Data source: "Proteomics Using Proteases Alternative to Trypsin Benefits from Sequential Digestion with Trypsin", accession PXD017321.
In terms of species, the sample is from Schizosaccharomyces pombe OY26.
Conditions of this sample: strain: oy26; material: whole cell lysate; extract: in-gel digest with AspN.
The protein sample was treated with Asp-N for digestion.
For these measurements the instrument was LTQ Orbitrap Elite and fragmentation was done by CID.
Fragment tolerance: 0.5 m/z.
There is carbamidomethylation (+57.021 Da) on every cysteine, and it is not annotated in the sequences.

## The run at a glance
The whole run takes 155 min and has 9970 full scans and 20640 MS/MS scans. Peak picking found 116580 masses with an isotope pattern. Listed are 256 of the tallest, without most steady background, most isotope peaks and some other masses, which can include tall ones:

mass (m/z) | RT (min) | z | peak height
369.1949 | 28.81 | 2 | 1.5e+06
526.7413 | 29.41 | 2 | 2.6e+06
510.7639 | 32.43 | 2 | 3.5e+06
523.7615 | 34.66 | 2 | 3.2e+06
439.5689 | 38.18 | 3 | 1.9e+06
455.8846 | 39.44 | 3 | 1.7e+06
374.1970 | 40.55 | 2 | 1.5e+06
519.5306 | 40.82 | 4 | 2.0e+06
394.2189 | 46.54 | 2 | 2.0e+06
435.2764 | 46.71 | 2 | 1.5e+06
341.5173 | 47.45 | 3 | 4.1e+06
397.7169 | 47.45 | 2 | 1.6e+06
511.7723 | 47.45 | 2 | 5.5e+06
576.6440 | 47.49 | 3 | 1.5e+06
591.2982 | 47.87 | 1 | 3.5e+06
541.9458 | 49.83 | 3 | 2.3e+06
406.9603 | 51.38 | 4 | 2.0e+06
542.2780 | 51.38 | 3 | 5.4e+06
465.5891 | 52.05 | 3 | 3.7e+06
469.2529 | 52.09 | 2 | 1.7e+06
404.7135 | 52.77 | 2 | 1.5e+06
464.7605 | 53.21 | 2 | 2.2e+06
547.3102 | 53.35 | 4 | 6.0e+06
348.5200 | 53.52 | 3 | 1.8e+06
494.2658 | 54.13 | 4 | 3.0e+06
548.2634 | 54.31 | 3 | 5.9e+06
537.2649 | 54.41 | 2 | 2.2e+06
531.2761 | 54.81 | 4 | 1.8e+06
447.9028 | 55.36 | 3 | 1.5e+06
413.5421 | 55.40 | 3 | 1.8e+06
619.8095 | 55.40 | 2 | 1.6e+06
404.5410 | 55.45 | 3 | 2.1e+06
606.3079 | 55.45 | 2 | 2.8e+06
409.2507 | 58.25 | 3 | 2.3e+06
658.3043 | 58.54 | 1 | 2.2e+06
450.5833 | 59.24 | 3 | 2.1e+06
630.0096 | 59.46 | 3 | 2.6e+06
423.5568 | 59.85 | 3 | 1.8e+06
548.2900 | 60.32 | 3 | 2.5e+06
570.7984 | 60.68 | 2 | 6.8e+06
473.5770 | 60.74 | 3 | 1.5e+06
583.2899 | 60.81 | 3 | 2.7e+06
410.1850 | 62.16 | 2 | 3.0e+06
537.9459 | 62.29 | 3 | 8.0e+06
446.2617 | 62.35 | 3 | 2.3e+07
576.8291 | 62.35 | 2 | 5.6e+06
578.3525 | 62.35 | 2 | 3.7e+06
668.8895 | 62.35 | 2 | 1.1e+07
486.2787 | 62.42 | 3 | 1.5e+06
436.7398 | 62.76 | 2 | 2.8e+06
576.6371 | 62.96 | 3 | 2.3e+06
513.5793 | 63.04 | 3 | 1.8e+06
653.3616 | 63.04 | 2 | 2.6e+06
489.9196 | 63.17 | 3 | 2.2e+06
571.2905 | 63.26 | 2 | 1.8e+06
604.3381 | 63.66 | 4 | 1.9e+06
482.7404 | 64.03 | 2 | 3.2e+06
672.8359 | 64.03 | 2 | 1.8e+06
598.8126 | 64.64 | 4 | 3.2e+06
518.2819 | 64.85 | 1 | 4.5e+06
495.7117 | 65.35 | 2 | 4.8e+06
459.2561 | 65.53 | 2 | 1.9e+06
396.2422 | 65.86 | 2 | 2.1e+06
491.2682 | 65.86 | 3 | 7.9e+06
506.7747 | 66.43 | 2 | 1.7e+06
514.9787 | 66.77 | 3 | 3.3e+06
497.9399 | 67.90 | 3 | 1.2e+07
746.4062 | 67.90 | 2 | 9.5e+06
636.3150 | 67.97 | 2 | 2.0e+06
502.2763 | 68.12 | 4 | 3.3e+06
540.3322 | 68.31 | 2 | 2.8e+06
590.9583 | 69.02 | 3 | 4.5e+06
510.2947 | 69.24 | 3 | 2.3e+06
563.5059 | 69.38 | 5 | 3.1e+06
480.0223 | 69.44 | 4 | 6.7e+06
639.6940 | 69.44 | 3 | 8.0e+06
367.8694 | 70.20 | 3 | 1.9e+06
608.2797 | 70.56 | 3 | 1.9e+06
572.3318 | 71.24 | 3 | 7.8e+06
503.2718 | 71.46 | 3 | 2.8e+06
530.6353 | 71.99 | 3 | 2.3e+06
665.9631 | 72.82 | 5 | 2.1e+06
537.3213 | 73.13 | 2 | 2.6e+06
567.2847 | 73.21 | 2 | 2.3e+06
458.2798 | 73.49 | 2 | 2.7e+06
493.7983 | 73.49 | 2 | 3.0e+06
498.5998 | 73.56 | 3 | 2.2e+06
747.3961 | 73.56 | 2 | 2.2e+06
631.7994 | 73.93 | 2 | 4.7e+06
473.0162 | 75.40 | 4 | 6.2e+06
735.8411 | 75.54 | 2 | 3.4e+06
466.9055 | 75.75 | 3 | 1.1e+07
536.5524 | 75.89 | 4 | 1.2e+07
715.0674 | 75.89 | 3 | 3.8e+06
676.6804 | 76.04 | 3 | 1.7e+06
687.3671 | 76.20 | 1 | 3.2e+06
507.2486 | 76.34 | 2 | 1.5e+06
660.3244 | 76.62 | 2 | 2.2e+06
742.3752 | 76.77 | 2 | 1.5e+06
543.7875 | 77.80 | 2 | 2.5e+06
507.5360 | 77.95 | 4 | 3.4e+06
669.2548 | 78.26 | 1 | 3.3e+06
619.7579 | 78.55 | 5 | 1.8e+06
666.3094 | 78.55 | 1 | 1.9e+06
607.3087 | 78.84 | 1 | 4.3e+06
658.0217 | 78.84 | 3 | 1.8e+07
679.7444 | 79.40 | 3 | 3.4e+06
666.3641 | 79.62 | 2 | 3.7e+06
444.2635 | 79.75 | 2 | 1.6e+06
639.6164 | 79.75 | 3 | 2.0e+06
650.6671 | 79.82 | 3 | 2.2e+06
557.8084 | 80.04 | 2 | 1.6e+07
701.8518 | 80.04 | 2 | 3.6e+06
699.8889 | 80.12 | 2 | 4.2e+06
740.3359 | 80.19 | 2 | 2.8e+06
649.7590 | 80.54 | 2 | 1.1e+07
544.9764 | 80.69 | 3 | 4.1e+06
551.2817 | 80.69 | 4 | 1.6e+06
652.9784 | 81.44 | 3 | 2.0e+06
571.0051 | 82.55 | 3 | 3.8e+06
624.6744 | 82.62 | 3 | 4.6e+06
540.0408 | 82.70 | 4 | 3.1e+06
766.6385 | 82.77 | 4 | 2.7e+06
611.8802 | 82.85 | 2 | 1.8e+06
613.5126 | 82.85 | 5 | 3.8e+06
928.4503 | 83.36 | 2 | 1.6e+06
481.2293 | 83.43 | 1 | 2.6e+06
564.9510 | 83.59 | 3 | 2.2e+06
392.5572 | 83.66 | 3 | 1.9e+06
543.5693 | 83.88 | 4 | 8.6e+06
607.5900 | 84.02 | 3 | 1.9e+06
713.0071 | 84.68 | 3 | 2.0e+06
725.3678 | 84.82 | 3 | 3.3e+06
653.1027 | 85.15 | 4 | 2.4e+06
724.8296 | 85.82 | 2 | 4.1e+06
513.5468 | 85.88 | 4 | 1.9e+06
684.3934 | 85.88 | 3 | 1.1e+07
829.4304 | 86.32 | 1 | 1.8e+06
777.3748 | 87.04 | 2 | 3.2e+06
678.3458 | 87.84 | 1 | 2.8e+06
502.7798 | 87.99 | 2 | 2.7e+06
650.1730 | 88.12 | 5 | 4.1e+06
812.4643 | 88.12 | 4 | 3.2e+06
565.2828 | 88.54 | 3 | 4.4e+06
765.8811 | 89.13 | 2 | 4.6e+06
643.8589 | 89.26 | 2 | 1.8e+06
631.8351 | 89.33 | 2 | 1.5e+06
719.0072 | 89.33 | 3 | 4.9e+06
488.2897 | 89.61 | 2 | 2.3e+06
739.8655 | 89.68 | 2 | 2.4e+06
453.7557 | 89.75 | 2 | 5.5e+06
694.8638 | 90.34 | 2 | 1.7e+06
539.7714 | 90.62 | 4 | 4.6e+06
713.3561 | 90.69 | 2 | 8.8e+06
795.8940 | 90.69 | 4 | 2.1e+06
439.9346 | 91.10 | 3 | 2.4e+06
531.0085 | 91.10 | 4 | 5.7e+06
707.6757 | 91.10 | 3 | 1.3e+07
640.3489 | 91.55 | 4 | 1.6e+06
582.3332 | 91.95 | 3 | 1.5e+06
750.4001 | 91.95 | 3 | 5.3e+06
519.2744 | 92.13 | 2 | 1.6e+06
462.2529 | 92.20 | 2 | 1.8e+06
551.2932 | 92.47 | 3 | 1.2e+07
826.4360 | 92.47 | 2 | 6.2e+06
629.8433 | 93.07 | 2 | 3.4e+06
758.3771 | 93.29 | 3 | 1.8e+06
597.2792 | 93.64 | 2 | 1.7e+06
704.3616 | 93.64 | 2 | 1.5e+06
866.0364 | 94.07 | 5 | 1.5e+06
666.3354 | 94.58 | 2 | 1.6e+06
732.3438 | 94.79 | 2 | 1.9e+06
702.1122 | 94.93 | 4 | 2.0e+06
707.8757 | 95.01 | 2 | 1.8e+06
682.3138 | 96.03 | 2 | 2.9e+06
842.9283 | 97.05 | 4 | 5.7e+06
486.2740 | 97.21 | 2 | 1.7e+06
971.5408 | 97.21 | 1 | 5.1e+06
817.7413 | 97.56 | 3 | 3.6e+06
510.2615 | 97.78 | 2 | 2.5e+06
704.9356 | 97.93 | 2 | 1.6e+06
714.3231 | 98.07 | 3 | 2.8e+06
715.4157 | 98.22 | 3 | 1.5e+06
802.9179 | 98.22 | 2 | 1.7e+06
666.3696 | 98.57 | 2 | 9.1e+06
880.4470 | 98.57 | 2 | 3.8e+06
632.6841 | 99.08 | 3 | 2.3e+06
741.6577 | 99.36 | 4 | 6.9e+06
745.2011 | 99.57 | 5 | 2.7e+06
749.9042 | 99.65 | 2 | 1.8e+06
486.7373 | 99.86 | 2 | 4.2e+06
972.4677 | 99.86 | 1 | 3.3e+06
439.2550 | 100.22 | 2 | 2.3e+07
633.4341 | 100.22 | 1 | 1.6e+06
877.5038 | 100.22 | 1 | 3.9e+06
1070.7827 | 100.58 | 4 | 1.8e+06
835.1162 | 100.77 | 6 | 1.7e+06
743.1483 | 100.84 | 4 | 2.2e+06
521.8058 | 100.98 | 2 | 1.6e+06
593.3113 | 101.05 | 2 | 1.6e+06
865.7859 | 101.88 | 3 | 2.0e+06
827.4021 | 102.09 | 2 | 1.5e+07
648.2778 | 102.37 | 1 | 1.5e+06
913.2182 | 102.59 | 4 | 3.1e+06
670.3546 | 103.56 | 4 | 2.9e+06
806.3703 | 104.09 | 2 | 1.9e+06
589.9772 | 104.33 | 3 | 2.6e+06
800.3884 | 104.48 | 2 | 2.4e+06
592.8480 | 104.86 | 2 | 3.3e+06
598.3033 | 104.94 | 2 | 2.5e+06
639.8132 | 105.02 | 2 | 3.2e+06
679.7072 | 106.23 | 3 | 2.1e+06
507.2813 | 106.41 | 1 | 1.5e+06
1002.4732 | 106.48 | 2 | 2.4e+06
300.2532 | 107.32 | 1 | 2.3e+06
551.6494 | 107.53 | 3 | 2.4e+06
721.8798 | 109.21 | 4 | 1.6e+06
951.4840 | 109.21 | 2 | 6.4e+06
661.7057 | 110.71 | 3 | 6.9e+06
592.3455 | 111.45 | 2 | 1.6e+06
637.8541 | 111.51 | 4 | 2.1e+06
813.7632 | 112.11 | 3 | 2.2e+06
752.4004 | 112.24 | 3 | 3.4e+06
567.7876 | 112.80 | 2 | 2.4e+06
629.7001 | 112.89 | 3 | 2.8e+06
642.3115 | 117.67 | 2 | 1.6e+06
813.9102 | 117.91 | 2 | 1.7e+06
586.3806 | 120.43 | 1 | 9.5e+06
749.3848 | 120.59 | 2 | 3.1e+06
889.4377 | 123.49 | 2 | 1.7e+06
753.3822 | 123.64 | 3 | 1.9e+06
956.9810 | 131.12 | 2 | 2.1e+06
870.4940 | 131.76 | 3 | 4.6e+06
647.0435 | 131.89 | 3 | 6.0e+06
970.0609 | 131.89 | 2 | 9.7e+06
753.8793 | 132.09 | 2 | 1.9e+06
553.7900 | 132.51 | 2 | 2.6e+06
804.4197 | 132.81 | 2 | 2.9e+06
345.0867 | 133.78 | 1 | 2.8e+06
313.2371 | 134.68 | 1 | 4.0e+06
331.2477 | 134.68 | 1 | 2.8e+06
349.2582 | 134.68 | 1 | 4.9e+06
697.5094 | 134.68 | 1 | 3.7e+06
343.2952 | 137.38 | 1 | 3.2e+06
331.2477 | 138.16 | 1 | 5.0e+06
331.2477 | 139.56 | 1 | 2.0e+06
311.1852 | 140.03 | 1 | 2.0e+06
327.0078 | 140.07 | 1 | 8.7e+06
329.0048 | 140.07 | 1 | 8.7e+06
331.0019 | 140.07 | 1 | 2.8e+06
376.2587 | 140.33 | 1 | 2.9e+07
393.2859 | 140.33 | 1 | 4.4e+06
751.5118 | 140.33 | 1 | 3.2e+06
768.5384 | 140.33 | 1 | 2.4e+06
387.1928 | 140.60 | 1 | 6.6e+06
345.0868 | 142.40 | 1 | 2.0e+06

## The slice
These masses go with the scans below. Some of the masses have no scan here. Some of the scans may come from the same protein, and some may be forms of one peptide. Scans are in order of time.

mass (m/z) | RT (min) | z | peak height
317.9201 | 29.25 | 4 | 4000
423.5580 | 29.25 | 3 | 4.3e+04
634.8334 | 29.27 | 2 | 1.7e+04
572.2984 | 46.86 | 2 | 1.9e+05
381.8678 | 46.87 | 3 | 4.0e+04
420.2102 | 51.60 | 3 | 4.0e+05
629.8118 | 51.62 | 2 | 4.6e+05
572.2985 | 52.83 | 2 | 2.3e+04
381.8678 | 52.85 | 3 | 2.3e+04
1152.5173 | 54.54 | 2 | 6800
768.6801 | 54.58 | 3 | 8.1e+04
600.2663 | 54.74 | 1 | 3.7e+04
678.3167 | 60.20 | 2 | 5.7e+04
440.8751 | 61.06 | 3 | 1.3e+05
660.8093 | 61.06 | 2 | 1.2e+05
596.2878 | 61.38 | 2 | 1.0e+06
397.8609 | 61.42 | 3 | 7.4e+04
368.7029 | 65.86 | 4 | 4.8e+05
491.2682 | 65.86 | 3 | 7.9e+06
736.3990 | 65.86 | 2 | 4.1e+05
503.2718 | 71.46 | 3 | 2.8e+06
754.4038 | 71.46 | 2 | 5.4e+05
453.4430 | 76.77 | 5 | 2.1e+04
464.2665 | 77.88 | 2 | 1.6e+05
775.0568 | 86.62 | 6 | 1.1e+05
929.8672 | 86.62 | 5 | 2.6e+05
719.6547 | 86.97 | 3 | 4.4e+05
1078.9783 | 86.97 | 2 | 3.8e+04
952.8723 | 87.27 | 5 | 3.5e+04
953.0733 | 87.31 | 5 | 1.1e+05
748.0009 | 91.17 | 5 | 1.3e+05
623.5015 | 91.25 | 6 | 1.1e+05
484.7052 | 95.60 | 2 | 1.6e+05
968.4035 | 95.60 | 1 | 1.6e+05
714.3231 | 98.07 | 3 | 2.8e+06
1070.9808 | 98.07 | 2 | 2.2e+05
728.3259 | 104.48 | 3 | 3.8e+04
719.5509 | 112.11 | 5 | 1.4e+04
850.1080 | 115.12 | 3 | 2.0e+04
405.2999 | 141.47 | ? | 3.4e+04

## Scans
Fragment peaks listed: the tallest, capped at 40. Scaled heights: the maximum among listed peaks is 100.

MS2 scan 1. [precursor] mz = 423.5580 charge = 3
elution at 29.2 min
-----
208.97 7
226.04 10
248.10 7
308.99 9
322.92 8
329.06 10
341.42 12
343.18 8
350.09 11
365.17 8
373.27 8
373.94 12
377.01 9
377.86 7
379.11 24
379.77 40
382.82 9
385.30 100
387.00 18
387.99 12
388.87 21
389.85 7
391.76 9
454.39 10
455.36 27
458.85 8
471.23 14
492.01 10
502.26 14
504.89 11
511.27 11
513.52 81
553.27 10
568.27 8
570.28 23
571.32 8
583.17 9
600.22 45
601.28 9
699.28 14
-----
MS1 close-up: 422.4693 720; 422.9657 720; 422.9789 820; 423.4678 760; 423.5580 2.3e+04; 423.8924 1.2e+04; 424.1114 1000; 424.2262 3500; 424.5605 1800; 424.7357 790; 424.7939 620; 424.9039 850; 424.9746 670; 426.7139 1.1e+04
Possible peptides: {"DKVQVVSKHND": "confident"}
Matched peaks:
* 226.04 = b2-H2O
* 248.10 = y2
* 343.18 = b3
* 350.09 = y6++
* 385.30 = y10+++ or y3
* 471.23 = b4
* 502.26 = b9-H2O++
* 511.27 = b9++
* 513.52 = y9++
* 570.28 = b5
* 571.32 = b5 M+1
* 583.17 = y5-NH3
* 600.22 = y5
* 601.28 = y5 M+1
* 699.28 = y6

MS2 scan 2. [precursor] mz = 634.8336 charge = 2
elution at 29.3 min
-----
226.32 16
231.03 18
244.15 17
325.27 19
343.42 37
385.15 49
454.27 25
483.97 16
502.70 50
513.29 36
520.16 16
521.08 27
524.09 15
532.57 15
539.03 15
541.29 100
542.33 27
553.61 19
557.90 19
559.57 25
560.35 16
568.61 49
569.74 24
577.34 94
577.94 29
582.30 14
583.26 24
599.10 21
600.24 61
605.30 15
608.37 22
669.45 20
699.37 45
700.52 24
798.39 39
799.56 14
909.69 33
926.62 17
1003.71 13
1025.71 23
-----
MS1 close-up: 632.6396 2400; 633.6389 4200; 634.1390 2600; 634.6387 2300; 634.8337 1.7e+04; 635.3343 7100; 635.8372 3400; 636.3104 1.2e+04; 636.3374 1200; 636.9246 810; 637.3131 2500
The same neutral mass as scan 1, in a different charge state and at about the same time. Shared peaks include scan 1's b3, y5 and y6.
Possible peptides: {"DKVQVVSKHND": "confident"}
Matched peaks:
* 231.03 = y2-NH3
* 244.15 = b2
* 325.27 = b3-H2O
* 343.42 = b3
* 385.15 = y3
* 454.27 = b4-NH3
* 513.29 = y4
* 568.61 = b10++ or y10-H2O++
* 577.34 = y10++
* 582.30 = y5-H2O
* 583.26 = y5-NH3
* 600.24 = y5
* 669.45 = b6
* 699.37 = y6
* 700.52 = y6 M+1
* 798.39 = y7
* 799.56 = y7 M+1
* 926.62 = y8
* 1025.71 = y9

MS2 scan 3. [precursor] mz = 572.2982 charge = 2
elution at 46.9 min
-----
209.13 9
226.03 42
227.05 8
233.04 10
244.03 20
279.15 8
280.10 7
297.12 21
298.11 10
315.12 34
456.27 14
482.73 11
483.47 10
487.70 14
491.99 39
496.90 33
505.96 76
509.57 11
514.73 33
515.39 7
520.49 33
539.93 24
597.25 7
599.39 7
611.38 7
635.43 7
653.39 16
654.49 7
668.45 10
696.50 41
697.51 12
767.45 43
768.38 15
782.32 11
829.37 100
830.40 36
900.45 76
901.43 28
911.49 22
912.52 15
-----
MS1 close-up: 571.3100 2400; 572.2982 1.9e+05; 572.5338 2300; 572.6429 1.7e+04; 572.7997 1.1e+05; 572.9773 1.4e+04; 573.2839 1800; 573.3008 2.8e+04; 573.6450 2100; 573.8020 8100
Possible peptides: {"DKAPKIEEVD": "confident"}
Matched peaks:
* 226.03 = b2-H2O
* 233.04 = y2
* 244.03 = b2
* 297.12 = b3-H2O
* 315.12 = b3
* 456.27 = b8++
* 505.96 = b9++ or y9-H2O++
* 514.73 = y9++
* 635.43 = b6-H2O
* 653.39 = b6
* 654.49 = b6 M+1
* 782.32 = b7
* 829.37 = y7
* 830.40 = y7 M+1
* 900.45 = y8
* 901.43 = y8 M+1
* 911.49 = b8
* 912.52 = b8 M+1

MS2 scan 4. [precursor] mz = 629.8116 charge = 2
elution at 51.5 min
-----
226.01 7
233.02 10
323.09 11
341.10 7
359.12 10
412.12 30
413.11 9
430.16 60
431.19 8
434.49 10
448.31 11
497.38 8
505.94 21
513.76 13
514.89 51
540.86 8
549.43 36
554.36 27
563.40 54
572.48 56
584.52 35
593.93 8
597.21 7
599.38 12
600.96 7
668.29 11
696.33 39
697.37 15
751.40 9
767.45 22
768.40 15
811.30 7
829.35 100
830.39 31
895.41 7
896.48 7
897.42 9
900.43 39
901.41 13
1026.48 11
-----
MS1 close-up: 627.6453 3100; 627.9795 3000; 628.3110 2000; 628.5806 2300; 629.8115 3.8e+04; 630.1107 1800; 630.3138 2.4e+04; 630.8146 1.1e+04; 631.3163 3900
Relative to scan 3, this peptide measures about 115.03 Da heavier. Shared peaks include scan 3's y2, y7, y8 and y9++. Shifted by that mass: that scan's b2 to 359.12 (b3 here), b3 to 430.16 (b4 here), b6 to 768.40 (b7 here), b7 to 897.42 (b8 here), b8 to 1026.48 (b9 here).
Possible peptides: {"DDKAPKIEEVD": "confident"}
Matched peaks:
* 233.02 = y2
* 341.10 = b3-H2O
* 359.12 = b3
* 412.12 = b4-H2O
* 430.16 = b4
* 431.19 = b4 M+1
* 505.94 = y9-H2O++
* 513.76 = b9++
* 514.89 = y9++
* 563.40 = b10++ or y10-H2O++
* 572.48 = y10++
* 751.40 = b7-NH3
* 768.40 = b7
* 811.30 = y7-H2O
* 829.35 = y7
* 830.39 = y7 M+1
* 897.42 = b8
* 900.43 = y8
* 901.41 = y8 M+1
* 1026.48 = b9

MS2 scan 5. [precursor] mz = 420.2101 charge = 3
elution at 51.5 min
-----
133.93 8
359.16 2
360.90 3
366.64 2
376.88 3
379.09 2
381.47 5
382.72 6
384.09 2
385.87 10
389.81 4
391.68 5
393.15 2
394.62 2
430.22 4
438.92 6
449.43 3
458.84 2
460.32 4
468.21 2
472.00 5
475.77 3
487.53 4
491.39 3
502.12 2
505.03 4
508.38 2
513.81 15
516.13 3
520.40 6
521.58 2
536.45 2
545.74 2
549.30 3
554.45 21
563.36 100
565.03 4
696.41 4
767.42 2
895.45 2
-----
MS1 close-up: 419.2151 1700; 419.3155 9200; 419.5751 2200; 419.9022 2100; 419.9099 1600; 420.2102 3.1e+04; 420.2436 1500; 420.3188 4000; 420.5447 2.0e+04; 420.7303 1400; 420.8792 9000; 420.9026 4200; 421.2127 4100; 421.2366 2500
Same neutral mass as scan 4, at another charge and at about the same time. The peaks in common include that scan's b3, b4 and b9++.
Possible peptides: {"DDKAPKIEEVD": "confident"}
Matched peaks:
* 133.93 = y1
* 359.16 = b3
* 430.22 = b4
* 449.43 = b8++
* 491.39 = y4
* 513.81 = b9++
* 554.45 = b10-H2O++
* 563.36 = b10++

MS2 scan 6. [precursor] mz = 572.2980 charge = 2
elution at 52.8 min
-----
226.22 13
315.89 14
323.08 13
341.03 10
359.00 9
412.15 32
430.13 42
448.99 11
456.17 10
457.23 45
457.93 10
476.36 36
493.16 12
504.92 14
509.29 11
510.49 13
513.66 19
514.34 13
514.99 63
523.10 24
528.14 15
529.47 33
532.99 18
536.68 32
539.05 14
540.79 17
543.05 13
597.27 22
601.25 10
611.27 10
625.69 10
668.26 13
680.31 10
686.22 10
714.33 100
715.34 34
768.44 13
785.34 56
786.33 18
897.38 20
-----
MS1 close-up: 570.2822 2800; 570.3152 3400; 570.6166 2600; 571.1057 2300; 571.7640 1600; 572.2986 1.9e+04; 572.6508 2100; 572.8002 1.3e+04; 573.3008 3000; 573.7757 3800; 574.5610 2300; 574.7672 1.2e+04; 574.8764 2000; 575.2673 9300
Against scan 4, the neutral mass is about 115.03 Da lighter. Recurring here: that scan's b3, b4, b7 and b8. Moved by the same mass, divided by the ion's charge: scan 4's y7 to 714.33 (y6 here), y8 to 785.34 (y7 here), y9++ to 457.23 (y8++ here), y10++ to 514.99 (y9++ here).
Possible peptides: {"DDKAPKIEEV": "confident"}
Matched peaks:
* 341.03 = b3-H2O
* 359.00 = b3
* 412.15 = b4-H2O
* 430.13 = b4
* 457.23 = y8++
* 509.29 = b5-H2O
* 514.99 = y9++
* 714.33 = y6
* 715.34 = y6 M+1
* 768.44 = b7
* 785.34 = y7
* 786.33 = y7 M+1
* 897.38 = b8

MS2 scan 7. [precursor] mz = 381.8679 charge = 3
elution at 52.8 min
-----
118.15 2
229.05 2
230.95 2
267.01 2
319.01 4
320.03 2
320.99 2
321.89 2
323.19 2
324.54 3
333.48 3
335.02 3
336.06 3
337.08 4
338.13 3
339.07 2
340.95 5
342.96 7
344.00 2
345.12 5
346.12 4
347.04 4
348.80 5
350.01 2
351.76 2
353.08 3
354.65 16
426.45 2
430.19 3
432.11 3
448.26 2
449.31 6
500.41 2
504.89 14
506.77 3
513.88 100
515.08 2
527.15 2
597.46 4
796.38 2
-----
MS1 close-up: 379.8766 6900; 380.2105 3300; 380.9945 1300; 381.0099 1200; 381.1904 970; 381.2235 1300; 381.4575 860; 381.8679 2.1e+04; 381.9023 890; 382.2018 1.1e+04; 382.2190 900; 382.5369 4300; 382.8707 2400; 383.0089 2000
Relative to scan 5, the neutral mass is about 115.03 Da lighter. Shared peaks include scan 5's b4, b8++ and b9++.
Possible peptides: {"DDKAPKIEEV": "confident"}
Matched peaks:
* 230.95 = b2
* 430.19 = b4
* 449.31 = b8++
* 504.89 = b9-H2O++
* 513.88 = b9++
* 527.15 = b5

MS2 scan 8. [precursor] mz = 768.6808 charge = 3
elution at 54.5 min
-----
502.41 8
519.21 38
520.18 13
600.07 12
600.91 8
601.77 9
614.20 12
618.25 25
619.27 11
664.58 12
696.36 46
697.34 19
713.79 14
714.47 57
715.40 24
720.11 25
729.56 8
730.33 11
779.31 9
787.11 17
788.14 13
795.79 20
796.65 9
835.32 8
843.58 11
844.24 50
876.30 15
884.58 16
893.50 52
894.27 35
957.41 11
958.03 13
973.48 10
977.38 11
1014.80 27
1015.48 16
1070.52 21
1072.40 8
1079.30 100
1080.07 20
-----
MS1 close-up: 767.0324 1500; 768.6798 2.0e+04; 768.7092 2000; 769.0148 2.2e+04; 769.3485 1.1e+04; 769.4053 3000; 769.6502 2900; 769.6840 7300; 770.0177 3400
Possible peptides: {"EVEKEVPEEEETEEVKNEE": "confident"}
Matched peaks:
* 519.21 = y4
* 520.18 = y4 M+1
* 618.25 = y5 or y10++
* 664.58 = b11++
* 696.36 = b6-H2O
* 714.47 = b6
* 715.40 = b6 M+1
* 730.33 = y6-NH3
* 779.31 = b13++
* 795.79 = y13++
* 844.24 = b14++
* 876.30 = y7
* 884.58 = b15-H2O++
* 893.50 = b15++
* 957.41 = b16++
* 977.38 = y8
* 1014.80 = b17++
* 1079.30 = b18++

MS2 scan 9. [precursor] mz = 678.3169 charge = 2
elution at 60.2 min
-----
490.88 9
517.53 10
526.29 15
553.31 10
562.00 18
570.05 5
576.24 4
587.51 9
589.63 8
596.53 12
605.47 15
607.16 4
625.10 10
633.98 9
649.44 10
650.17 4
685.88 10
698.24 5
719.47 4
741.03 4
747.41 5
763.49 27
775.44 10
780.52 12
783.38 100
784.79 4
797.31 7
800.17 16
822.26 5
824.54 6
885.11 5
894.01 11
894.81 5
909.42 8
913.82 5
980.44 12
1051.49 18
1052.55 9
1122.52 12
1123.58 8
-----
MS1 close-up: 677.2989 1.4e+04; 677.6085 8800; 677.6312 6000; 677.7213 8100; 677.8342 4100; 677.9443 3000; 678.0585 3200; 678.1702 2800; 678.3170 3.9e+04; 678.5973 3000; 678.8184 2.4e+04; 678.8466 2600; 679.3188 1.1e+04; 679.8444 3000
Possible peptides: {"SGTKQFMEAAASGA": "confident"}
Matched peaks:
* 490.88 = b9++
* 526.29 = b10++
* 562.00 = b11++
* 576.24 = y7
* 605.47 = b12++
* 633.98 = b13++
* 649.44 = b6
* 780.52 = b7
* 909.42 = b8
* 980.44 = b9
* 1051.49 = b10
* 1052.55 = b10 M+1
* 1122.52 = b11
* 1123.58 = b11 M+1

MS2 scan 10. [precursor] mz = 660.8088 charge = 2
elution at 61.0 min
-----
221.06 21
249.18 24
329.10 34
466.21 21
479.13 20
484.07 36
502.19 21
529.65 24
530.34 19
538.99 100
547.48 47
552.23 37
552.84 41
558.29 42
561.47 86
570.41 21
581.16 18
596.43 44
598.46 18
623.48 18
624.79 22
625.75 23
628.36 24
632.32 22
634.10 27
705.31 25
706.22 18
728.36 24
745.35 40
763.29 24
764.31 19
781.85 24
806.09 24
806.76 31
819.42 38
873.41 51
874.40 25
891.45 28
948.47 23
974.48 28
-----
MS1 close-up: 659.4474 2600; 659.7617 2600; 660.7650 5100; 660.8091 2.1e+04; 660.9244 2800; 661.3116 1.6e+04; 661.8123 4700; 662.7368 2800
Possible peptides: {"EDKENFKTFY": "confident"}
Matched peaks:
* 329.10 = y2
* 502.19 = b4
* 538.99 = y8++
* 558.29 = y4
* 570.41 = b9++
* 596.43 = y9++
* 705.31 = y5
* 745.35 = b6-H2O
* 763.29 = b6
* 819.42 = y6
* 873.41 = b7-H2O
* 891.45 = b7
* 948.47 = y7
* 974.48 = b8-H2O

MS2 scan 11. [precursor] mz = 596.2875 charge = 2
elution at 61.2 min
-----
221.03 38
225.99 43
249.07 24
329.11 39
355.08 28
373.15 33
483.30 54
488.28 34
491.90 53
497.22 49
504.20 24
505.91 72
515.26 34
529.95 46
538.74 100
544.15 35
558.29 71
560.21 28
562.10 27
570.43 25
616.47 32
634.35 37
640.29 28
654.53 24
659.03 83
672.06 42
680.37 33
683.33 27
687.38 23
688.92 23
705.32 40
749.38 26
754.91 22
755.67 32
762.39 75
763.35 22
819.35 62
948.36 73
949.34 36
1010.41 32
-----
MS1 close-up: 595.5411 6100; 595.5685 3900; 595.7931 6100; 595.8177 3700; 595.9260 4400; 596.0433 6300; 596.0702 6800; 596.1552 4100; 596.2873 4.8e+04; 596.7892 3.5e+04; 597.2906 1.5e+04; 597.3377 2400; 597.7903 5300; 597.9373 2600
Compared with scan 10, the neutral mass is about 129.04 Da lighter. Shared peaks include scan 10's y2, y4, y5, y6, y7 and y8++. Moved by the same mass, divided by the ion's charge: that scan's b4 to 373.15 (b3 here), b6 to 634.35 (b5 here), b7 to 762.39 (b6 here), b9++ to 505.91 (b8++ here).
Possible peptides: {"DKENFKTFY": "confident"}
Matched peaks:
* 225.99 = b2-H2O
* 329.11 = y2
* 355.08 = b3-H2O
* 373.15 = b3
* 505.91 = b8++
* 538.74 = y8++
* 558.29 = y4
* 634.35 = b5
* 687.38 = y5-H2O
* 705.32 = y5
* 762.39 = b6
* 763.35 = b6 M+1
* 819.35 = y6
* 948.36 = y7
* 949.34 = y7 M+1
* 1010.41 = b8

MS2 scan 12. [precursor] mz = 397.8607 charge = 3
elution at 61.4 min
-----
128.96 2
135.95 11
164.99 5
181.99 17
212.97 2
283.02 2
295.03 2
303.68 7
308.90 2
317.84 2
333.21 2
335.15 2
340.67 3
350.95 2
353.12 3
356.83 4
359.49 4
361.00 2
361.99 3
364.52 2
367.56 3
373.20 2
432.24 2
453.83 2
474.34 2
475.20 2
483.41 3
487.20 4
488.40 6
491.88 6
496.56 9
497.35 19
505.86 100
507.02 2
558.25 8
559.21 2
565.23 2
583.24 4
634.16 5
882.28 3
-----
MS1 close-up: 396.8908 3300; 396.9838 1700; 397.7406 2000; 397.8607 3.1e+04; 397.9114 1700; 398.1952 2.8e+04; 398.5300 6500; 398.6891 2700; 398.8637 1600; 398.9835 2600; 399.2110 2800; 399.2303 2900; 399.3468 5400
The same neutral mass as scan 11, at another charge and at about the same time. The peaks in common include that scan's b5, b8++ and y4.
Possible peptides: {"DKENFKTFY": "confident"}
Matched peaks:
* 135.95 = Y immonium
* 181.99 = y1
* 353.12 = y5++
* 432.24 = b7++
* 487.20 = b4
* 496.56 = b8-H2O++
* 505.86 = b8++
* 558.25 = y4
* 559.21 = y4 M+1
* 634.16 = b5

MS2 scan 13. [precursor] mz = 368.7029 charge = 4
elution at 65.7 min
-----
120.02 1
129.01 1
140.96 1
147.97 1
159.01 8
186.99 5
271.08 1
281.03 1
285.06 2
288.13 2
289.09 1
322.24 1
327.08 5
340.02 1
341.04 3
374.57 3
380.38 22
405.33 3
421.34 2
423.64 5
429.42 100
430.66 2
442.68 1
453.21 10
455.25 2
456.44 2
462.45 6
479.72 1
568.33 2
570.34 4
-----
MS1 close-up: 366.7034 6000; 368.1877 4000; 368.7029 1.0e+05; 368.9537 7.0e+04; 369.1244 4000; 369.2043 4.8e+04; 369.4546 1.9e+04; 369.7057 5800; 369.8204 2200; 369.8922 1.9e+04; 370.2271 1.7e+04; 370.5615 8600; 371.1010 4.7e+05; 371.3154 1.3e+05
Possible peptides: {"DAFSKNLKLGIHE": "confident"}
Matched peaks:
* 159.01 = a2
* 186.99 = b2
* 405.33 = y7++
* 429.42 = y11+++
* 462.45 = y8++

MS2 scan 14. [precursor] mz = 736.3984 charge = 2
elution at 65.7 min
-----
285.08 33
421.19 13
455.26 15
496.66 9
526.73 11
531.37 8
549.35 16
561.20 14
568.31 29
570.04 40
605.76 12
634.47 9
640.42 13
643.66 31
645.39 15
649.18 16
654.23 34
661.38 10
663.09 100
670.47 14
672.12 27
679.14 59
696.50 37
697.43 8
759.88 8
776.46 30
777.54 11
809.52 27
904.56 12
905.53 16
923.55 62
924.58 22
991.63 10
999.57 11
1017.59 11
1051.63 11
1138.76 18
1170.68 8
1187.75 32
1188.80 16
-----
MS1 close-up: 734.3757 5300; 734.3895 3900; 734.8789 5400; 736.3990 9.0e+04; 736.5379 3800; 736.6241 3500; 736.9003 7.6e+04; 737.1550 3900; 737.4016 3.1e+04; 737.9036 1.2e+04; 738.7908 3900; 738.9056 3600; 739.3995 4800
Possible peptides: {"DAFSKNLKLGIHE": "confident"}
Matched peaks:
* 285.08 = y2
* 421.19 = b4
* 455.26 = y4
* 531.37 = b5-H2O
* 549.35 = b5
* 568.31 = y5
* 570.04 = y10++
* 634.47 = y11-H2O++
* 643.66 = y11++
* 645.39 = b6-H2O
* 663.09 = b12++
* 679.14 = y12++
* 696.50 = y6
* 697.43 = y6 M+1
* 776.46 = b7
* 777.54 = b7 M+1
* 809.52 = y7
* 904.56 = b8
* 905.53 = y8-H2O
* 923.55 = y8
* 924.58 = y8 M+1
* 999.57 = b9-H2O
* 1017.59 = b9
* 1051.63 = y9
* 1138.76 = y10
* 1170.68 = b11-NH3
* 1187.75 = b11
* 1188.80 = b11 M+1

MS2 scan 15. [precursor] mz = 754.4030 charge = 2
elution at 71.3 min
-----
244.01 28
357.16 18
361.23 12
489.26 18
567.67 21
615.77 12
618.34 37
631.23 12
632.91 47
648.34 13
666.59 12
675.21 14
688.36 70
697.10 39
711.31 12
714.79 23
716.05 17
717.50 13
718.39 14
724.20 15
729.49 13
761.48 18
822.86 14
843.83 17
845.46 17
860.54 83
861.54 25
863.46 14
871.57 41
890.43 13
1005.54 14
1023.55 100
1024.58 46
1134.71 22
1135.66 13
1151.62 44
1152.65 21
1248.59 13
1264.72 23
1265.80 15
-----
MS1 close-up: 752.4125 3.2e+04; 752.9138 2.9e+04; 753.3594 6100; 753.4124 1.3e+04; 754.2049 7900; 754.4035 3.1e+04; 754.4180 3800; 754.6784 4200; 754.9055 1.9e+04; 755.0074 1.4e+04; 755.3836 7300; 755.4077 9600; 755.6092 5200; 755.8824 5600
Possible peptides: {"DQLQYLEEKTIK": "confident"}
Matched peaks:
* 244.01 = b2
* 357.16 = b3
* 361.23 = y3
* 489.26 = y4
* 618.34 = y5
* 631.23 = b5-NH3
* 632.91 = y10++
* 648.34 = b5
* 697.10 = y11++
* 729.49 = y6-H2O
* 761.48 = b6
* 860.54 = y7
* 861.54 = y7 M+1
* 890.43 = b7
* 1005.54 = y8-H2O
* 1023.55 = y8
* 1024.58 = y8 M+1
* 1151.62 = y9
* 1152.65 = y9 M+1
* 1248.59 = b10
* 1264.72 = y10
* 1265.80 = y10 M+1

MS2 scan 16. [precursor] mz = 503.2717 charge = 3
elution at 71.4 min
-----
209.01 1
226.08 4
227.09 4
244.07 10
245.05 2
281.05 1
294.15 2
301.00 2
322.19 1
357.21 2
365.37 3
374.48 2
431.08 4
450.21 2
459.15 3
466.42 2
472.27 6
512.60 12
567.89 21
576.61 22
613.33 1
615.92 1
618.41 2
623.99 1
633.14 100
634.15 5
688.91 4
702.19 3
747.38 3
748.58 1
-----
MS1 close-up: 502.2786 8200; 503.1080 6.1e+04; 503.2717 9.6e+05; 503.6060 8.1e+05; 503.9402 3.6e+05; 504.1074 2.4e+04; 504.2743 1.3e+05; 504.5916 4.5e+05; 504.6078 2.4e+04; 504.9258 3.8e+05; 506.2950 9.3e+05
Possible peptides: {"DQLQYLEEKTIK": "confident"}
Matched peaks:
* 226.08 = b2-H2O
* 227.09 = b2-NH3
* 244.07 = b2
* 365.37 = y6-H2O++
* 374.48 = y6++
* 431.08 = y7++
* 472.27 = y4-NH3
* 512.60 = y8++
* 576.61 = y9++
* 633.14 = y10++
* 747.38 = y6

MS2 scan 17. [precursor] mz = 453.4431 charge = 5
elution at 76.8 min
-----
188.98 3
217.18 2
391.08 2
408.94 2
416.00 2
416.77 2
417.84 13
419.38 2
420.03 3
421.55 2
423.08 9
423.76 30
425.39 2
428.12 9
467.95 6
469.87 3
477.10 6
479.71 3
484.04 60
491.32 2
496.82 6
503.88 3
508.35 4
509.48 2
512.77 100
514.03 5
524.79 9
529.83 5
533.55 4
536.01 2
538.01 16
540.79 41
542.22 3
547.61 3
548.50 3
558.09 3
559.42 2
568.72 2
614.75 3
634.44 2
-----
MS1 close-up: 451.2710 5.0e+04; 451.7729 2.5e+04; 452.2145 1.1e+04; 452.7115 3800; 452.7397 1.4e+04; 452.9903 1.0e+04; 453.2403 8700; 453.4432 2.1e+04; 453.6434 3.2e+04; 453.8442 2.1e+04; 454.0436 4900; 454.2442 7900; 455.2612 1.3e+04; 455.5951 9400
Possible peptides: {"DTDGPRLLRGTEIRLFM[+15.9949]KE": "likely"}
Matched peaks:
* 217.18 = b2
* 423.08 = y3
* 512.77 = b9++

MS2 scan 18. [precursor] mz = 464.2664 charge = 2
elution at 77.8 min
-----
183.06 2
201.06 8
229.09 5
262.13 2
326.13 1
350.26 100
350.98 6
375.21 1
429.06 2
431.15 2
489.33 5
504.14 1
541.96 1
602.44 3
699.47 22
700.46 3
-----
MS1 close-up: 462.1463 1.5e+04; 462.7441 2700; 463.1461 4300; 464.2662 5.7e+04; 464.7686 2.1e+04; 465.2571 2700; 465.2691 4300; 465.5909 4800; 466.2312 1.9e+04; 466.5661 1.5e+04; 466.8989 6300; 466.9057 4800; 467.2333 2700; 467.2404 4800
Possible peptides: {"DLPLNLSR": "probable", "DLPVQRVT": "unlikely"}
More than one peptide fits the precursor and some of the fragments.
Matched peaks, taking the likeliest candidate:
* 201.06 = a2
* 229.09 = b2
* 262.13 = y2
* 326.13 = b3
* 350.26 = y6++
* 375.21 = y3
* 489.33 = y4
* 602.44 = y5
* 699.47 = y6
* 700.46 = y6 M+1

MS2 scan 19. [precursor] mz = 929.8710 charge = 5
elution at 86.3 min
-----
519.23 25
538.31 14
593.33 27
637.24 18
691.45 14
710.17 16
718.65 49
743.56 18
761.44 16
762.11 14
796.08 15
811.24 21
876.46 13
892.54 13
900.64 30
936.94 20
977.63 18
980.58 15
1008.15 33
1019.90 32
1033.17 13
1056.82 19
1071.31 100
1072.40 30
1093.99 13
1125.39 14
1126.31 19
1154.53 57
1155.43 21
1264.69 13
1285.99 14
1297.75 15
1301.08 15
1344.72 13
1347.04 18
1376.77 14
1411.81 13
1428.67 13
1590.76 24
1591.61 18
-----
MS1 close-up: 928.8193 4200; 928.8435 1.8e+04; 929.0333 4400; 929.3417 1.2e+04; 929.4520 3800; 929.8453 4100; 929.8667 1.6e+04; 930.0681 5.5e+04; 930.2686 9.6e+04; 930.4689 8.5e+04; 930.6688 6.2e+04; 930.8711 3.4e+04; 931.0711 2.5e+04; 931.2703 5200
Against scan 8, this peptide measures about 2341.30 Da heavier. Shared peaks include scan 8's y4, y7 and y8.
Possible peptides: {"DTVKKHSEFISYPIQLVVTREVEKEVPEEEETEEVKNEE": "probable"}
Matched peaks:
* 519.23 = y4
* 593.33 = b10++
* 637.24 = b11++
* 691.45 = b6-H2O
* 718.65 = b12++
* 876.46 = y7
* 900.64 = b23+++
* 977.63 = y8
* 1071.31 = y27+++
* 1093.99 = b19++
* 1125.39 = y28+++
* 1154.53 = y29+++
* 1285.99 = b22++
* 1590.76 = y13
* 1591.61 = y13 M+1

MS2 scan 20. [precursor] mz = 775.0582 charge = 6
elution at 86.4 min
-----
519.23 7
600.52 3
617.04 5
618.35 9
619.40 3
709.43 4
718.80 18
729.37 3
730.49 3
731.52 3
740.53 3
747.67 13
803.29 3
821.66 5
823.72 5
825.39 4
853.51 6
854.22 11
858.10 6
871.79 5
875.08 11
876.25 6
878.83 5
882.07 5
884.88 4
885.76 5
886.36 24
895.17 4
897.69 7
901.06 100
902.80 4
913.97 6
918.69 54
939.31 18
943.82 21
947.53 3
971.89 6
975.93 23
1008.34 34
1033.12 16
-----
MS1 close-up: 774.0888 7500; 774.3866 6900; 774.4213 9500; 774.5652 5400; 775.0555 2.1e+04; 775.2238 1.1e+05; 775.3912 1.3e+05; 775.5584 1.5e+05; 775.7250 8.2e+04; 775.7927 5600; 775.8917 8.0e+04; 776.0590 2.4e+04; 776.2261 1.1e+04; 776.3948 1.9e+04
Possible peptides: {"DTVKKHSEFISYPIQLVVTREVEKEVPEEEETEEVKNEE": "probable"}
Matched peaks:
* 519.23 = y4
* 618.35 = y5
* 619.40 = y5 M+1
* 709.43 = b6
* 718.80 = b12++
* 747.67 = y12++ or y6

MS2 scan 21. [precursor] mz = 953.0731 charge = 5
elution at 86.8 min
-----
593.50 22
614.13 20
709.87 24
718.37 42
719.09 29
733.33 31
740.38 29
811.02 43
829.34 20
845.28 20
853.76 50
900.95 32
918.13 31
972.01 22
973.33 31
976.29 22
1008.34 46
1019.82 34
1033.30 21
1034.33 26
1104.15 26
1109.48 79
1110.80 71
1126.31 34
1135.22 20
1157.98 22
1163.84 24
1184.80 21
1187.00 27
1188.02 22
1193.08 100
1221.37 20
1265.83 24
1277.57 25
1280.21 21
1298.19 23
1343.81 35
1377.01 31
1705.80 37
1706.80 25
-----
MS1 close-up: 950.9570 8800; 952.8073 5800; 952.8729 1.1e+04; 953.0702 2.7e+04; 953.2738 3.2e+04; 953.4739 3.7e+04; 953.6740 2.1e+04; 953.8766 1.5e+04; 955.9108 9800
Possible peptides: {"DTVKKHSEFISYPIQLVVTREVEKEVPEEEETEEVKNEED at M+1": "possible"}
Matched peaks:
* 593.50 = b10++
* 718.37 = b12++
* 733.33 = y6
* 740.38 = y12++
* 845.28 = y7-NH3
* 1109.48 = y28+++
* 1163.84 = y29+++
* 1221.37 = y10
* 1705.80 = y14 or b29++

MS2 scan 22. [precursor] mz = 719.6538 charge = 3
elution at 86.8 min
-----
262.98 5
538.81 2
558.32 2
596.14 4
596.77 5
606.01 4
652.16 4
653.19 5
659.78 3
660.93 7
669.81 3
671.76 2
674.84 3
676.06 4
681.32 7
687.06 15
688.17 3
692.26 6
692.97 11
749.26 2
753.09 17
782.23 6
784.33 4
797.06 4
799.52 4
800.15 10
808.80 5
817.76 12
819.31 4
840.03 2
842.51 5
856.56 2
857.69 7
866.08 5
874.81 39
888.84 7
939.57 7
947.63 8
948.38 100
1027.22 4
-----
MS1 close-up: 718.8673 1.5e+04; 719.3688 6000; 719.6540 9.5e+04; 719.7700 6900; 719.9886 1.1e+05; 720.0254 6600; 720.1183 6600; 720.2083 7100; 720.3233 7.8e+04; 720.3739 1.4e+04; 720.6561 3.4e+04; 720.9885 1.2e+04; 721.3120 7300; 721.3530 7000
Against scan 10, this peptide measures about 836.34 Da heavier. Recurring here: that scan's y4, y7 and y8++.
Possible peptides: {"DM[+15.9949]FNEIAEDKENFKTFY": "confident"}
Matched peaks:
* 262.98 = b2
* 538.81 = y8++
* 558.32 = y4
* 653.19 = b5
* 669.81 = b11++
* 749.26 = b6-NH3
* 753.09 = y12++
* 800.15 = b13++
* 817.76 = y13++
* 874.81 = y14++
* 948.38 = y7

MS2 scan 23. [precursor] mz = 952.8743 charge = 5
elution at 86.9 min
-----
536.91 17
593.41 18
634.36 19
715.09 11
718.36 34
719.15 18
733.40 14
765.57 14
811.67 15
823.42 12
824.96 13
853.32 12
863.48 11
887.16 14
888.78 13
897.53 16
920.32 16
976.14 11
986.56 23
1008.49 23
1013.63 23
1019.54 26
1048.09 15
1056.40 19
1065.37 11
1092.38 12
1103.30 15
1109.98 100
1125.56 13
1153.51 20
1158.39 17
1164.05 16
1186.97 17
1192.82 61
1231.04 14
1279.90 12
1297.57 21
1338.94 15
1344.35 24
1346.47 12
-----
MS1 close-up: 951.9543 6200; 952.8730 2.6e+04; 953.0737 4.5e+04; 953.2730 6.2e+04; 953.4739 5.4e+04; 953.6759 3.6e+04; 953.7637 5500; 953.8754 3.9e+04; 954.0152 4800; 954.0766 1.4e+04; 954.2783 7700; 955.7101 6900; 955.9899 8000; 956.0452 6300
Against scan 19, this peptide measures about 115.02 Da heavier. Shared peaks include that scan's b10++ and b12++. Shifted by that mass, divided by the ion's charge: that scan's y4 to 634.36 (y5 here), y8 to 1092.38 (y9 here), y29+++ to 1192.82 (y30+++ here).
Possible peptides: {"DTVKKHSEFISYPIQLVVTREVEKEVPEEEETEEVKNEED": "probable"}
Matched peaks:
* 536.91 = b9++
* 593.41 = b10++
* 634.36 = y5
* 718.36 = b12++
* 733.40 = y6
* 823.42 = b14++
* 853.32 = y14++ or y21-H2O+++
* 897.53 = a8
* 1019.54 = b26+++
* 1092.38 = y9
* 1192.82 = y30+++
* 1338.94 = y22++

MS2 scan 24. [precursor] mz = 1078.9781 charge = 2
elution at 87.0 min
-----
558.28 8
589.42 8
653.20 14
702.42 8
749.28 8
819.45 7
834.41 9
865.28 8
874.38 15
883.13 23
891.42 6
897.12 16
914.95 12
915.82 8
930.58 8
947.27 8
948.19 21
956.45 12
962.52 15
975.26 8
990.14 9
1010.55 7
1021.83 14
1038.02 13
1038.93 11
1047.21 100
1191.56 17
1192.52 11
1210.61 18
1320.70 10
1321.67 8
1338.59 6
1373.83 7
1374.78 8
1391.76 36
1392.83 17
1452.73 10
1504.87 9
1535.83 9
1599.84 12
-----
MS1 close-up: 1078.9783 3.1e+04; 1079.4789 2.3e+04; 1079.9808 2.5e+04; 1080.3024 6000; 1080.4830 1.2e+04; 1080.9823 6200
Same neutral mass as scan 22, at another charge and at about the same time. The peaks in common include scan 22's b5, y4 and y14++.
Possible peptides: {"DM[+15.9949]FNEIAEDKENFKTFY": "confident"}
Matched peaks:
* 558.28 = y4
* 653.20 = b5
* 749.28 = b6-NH3
* 874.38 = y14++
* 914.95 = b15++
* 930.58 = y7-H2O
* 1021.83 = y16++
* 1191.56 = y9 or b10-H2O
* 1320.70 = y10
* 1338.59 = b11
* 1373.83 = y11-H2O
* 1374.78 = y11-NH3
* 1391.76 = y11
* 1392.83 = y11 M+1
* 1452.73 = b12
* 1504.87 = y12
* 1599.84 = b13

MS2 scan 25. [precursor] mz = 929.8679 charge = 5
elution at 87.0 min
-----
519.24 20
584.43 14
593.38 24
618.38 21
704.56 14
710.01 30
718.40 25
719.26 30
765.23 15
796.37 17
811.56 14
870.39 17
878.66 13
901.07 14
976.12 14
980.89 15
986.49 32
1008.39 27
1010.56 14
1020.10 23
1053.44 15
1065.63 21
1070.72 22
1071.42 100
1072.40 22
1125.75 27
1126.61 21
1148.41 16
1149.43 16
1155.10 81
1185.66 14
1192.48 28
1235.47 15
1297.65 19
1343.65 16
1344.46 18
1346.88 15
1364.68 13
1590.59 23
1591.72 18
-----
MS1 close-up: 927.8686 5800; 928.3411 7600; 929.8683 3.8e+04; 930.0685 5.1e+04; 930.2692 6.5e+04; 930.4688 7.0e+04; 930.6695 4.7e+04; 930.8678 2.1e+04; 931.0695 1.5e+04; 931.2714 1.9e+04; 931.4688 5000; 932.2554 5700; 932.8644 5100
The same precursor as scan 19. Recurring here: scan 19's b10++, b12++, y4 and y13.
Possible peptides: {"DTVKKHSEFISYPIQLVVTREVEKEVPEEEETEEVKNEE": "probable"}
Matched peaks:
* 519.24 = y4
* 593.38 = b10++
* 618.38 = y5 or y10++
* 718.40 = b12++
* 796.37 = b7
* 986.49 = b25+++
* 1185.66 = b10
* 1235.47 = y10
* 1590.59 = y13
* 1591.72 = y13 M+1

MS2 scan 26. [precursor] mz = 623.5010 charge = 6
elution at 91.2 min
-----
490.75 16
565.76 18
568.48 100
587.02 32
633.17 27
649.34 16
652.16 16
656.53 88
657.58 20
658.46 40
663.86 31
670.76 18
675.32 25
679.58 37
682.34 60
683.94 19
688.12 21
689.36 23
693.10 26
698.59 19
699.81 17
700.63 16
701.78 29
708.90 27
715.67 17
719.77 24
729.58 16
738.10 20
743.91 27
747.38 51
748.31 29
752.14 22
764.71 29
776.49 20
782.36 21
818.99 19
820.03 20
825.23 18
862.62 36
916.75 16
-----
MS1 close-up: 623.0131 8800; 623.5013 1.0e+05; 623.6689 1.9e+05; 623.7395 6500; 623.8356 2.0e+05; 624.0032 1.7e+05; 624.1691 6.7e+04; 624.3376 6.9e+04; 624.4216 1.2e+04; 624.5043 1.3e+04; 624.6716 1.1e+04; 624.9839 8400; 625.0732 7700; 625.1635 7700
Possible peptides: {"DTDGPRLLRGTEIRLFMKEDQLQYLEEKTIK": "probable"}
Matched peaks:
* 656.53 = b12++
* 658.46 = b17+++
* 747.38 = y6
* 748.31 = y6 M+1
* 862.62 = b22+++

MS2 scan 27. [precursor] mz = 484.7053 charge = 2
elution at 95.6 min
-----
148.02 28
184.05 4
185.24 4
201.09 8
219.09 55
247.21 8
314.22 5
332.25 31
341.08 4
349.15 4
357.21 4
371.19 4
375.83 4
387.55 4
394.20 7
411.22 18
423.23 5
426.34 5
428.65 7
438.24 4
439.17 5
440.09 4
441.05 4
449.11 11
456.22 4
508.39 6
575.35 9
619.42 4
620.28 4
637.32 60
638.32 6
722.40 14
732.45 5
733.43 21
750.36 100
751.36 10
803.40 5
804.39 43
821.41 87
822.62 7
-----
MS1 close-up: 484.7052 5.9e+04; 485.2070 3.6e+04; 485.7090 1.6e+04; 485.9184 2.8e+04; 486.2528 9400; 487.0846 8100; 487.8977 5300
Possible peptides: {"DMFNEIAE": "confident"}
Matched peaks:
* 148.02 = y1
* 201.09 = y2-H2O
* 219.09 = a2 or y2
* 247.21 = b2
* 314.22 = y3-H2O
* 332.25 = y3
* 394.20 = b3
* 508.39 = b4
* 575.35 = y5
* 619.42 = b5-H2O
* 620.28 = b5-NH3
* 637.32 = b5
* 638.32 = b5 M+1
* 722.40 = y6
* 732.45 = b6-H2O
* 733.43 = b6-NH3
* 750.36 = b6
* 751.36 = b6 M+1
* 803.40 = b7-H2O
* 804.39 = b7-NH3
* 821.41 = b7

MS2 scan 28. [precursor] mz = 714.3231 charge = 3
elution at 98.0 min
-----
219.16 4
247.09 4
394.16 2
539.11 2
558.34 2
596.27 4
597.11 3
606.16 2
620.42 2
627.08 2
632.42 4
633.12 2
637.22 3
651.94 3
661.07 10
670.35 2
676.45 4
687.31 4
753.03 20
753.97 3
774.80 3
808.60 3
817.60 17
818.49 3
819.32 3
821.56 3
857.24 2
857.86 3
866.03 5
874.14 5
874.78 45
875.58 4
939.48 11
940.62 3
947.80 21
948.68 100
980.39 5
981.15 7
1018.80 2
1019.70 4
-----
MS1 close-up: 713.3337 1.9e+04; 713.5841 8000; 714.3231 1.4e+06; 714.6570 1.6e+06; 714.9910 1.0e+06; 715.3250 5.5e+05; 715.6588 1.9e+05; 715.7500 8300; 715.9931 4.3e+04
Compared with scan 22, this peptide measures about 15.99 Da lighter. Shared peaks include that scan's y4, y12++, y13++ and y14++. Moved by the same mass: scan 22's b2 to 247.09, b5 to 637.22.
Possible peptides: {"DMFNEIAEDKENFKTFY": "confident"}
Matched peaks:
* 219.16 = a2
* 247.09 = b2
* 394.16 = b3
* 558.34 = y4
* 596.27 = y9++
* 637.22 = b5
* 661.07 = y10++
* 753.03 = y12++
* 817.60 = y13++
* 819.32 = y6
* 874.78 = y14++
* 947.80 = y15++
* 980.39 = b16++

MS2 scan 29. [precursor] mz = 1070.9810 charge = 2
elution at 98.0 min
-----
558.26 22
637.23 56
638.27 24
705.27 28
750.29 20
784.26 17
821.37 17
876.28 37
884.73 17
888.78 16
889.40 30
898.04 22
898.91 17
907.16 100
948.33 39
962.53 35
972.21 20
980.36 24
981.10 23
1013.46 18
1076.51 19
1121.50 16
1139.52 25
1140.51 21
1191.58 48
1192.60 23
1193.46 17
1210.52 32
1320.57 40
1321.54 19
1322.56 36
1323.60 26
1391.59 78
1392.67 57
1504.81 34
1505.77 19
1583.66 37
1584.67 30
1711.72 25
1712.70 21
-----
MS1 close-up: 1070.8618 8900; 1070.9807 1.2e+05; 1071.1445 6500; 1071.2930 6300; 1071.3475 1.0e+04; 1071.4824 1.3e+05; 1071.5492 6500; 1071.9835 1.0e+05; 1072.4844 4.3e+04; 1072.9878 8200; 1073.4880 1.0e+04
The same neutral mass as scan 28, at another charge and at about the same time. Shared peaks include scan 28's b5, b16++ and y4.
Possible peptides: {"DMFNEIAEDKENFKTFY": "confident"}
Matched peaks:
* 558.26 = y4
* 637.23 = b5
* 638.27 = b5 M+1
* 705.27 = y5
* 750.29 = b6
* 821.37 = b7
* 907.16 = b15++
* 948.33 = y7
* 980.36 = b16++
* 1013.46 = y16++
* 1076.51 = y8
* 1191.58 = y9
* 1192.60 = y9 M+1
* 1320.57 = y10
* 1321.54 = y10 M+1
* 1322.56 = b11
* 1323.60 = b11 M+1
* 1391.59 = y11
* 1392.67 = y11 M+1
* 1504.81 = y12
* 1505.77 = y12 M+1
* 1583.66 = b13
* 1584.67 = b13 M+1
* 1711.72 = b14
* 1712.70 = b14 M+1

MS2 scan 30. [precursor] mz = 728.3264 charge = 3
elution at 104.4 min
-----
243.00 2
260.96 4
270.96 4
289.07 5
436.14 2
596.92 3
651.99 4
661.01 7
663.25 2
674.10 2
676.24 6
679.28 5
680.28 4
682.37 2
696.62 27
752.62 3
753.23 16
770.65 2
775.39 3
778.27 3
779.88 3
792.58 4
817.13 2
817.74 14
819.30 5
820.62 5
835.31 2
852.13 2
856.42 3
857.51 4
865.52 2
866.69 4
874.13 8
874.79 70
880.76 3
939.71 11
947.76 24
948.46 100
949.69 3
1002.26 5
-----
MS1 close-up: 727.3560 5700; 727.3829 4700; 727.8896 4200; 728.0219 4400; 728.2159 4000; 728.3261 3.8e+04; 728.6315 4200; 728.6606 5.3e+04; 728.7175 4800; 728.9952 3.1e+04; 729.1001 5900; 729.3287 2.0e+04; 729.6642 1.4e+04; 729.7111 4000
Relative to scan 22, the neutral mass is about 26.02 Da heavier. Recurring here: that scan's y7, y12++, y13++ and y14++. Shifted by that mass: that scan's b2 to 289.07, b5 to 679.28.
Possible peptides: {"[+26.0157]-DM[+15.9949]FNEIAEDKENFKTFY": "probable"}
Matched peaks:
* 289.07 = b2
* 436.14 = b3
* 661.01 = y10++
* 679.28 = b5
* 696.62 = y11++
* 753.23 = y12++
* 775.39 = b6-NH3
* 817.74 = y13++
* 874.79 = y14++
* 939.71 = y15-NH3++
* 947.76 = y15++
* 948.46 = y7

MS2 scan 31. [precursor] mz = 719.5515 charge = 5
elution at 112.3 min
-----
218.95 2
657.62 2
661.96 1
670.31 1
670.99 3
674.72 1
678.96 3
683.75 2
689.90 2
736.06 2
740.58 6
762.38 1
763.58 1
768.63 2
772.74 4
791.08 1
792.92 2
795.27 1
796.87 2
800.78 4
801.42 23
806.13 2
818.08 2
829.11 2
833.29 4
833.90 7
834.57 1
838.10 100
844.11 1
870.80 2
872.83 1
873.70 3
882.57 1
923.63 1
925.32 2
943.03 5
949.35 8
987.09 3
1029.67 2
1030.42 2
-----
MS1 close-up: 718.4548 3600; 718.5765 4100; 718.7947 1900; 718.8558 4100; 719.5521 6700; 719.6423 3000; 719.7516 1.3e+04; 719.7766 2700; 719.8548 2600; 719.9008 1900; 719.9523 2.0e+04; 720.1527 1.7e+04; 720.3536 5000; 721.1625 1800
Possible peptides: {"DMFNEIAEDKENFKTFYDAFSKNLKLGIHE": "probable"}
Matched peaks:
* 678.96 = y12++
* 801.42 = y20+++
* 818.08 = y14++
* 838.10 = y21-H2O+++

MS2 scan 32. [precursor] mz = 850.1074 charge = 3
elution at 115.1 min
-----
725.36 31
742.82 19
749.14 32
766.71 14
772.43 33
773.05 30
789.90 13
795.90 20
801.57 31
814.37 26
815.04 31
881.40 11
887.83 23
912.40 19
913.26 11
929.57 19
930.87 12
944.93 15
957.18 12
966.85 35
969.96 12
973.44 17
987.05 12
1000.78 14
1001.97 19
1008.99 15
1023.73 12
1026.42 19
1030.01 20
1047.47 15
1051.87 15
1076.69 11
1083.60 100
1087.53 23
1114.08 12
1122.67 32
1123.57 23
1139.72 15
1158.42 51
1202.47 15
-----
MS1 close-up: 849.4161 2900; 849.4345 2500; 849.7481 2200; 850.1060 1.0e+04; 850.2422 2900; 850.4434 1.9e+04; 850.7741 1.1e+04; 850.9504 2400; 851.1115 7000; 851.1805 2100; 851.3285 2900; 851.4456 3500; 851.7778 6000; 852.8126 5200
Possible peptides: {"[+42.0106]-DLINNLGVIAKSGTKQFMEAAASGA": "unlikely"}
Matched peaks:
* 725.36 = b6
* 749.14 = b21+++
* 772.43 = b22+++
* 801.57 = b23+++
* 881.40 = b8
* 912.40 = y19++ or b17-H2O++
* 987.05 = b18++
* 1026.42 = y21++
* 1051.87 = b19++
* 1122.67 = b21++
* 1139.72 = y23++
* 1158.42 = b22++

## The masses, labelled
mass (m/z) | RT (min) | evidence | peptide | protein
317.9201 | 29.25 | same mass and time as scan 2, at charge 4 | DKVQVVSKHND | swo1
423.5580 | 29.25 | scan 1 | DKVQVVSKHND | swo1
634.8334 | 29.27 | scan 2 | DKVQVVSKHND | swo1
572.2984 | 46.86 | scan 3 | DKAPKIEEVD | swo1
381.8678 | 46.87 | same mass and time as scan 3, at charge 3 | DKAPKIEEVD | swo1
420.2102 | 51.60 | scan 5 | DDKAPKIEEVD | swo1
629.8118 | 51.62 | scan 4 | DDKAPKIEEVD | swo1
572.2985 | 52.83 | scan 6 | DDKAPKIEEV | swo1
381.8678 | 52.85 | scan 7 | DDKAPKIEEV | swo1
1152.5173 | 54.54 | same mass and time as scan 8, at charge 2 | EVEKEVPEEEETEEVKNEE | swo1
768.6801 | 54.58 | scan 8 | EVEKEVPEEEETEEVKNEE | swo1
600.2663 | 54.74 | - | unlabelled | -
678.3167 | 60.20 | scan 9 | SGTKQFMEAAASGA | swo1
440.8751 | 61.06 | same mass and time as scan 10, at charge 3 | EDKENFKTFY | swo1
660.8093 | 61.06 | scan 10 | EDKENFKTFY | swo1
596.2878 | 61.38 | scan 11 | DKENFKTFY | swo1
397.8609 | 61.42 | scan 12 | DKENFKTFY | swo1
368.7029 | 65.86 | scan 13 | DAFSKNLKLGIHE | swo1
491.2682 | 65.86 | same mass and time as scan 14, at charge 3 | DAFSKNLKLGIHE | swo1
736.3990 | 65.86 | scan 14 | DAFSKNLKLGIHE | swo1
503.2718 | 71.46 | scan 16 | DQLQYLEEKTIK | swo1
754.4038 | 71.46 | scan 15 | DQLQYLEEKTIK | swo1
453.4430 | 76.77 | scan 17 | DTDGPRLLRGTEIRLFM[+15.9949]KE (uncertain) | swo1, if the peptide is right
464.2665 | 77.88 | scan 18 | DLPLNLSR | swo1
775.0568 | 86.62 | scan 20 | DTVKKHSEFISYPIQLVVTREVEKEVPEEEETEEVKNEE | swo1
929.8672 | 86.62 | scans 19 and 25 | DTVKKHSEFISYPIQLVVTREVEKEVPEEEETEEVKNEE | swo1
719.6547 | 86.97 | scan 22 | DM[+15.9949]FNEIAEDKENFKTFY | swo1
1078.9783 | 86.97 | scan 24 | DM[+15.9949]FNEIAEDKENFKTFY | swo1
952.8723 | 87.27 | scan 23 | DTVKKHSEFISYPIQLVVTREVEKEVPEEEETEEVKNEED | swo1
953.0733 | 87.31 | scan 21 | DTVKKHSEFISYPIQLVVTREVEKEVPEEEETEEVKNEED at M+1 (uncertain) | swo1, if the peptide is right
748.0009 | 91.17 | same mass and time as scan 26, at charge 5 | DTDGPRLLRGTEIRLFMKEDQLQYLEEKTIK | swo1
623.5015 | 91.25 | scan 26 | DTDGPRLLRGTEIRLFMKEDQLQYLEEKTIK | swo1
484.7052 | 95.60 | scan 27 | DMFNEIAE | swo1
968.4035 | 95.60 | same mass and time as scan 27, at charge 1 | DMFNEIAE | swo1
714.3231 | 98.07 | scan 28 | DMFNEIAEDKENFKTFY | swo1
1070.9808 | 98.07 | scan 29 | DMFNEIAEDKENFKTFY | swo1
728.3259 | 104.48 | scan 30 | [+26.0157]-DM[+15.9949]FNEIAEDKENFKTFY | swo1
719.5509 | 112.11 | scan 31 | DMFNEIAEDKENFKTFYDAFSKNLKLGIHE | swo1
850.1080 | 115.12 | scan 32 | [+42.0106]-DLINNLGVIAKSGTKQFMEAAASGA (only a guess) | swo1, if the peptide is right
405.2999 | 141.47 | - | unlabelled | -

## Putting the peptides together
- Scans 1, 2, 3, 4, 5, 6, 7, 8, 9, 10, 11, 12, 13, 14, 15, 16, 18, 19, 20, 22, 23, 24, 25, 26, 27, 28, 29, 30 and 31: 17 peptides of Heat shock protein 90 homolog (swo1, P41887). These scans cover residues 100-113, 133-143, 162-242, 368-375 and 397-426 of its 704 residues. Scans 17, 21 and 32 may belong here too.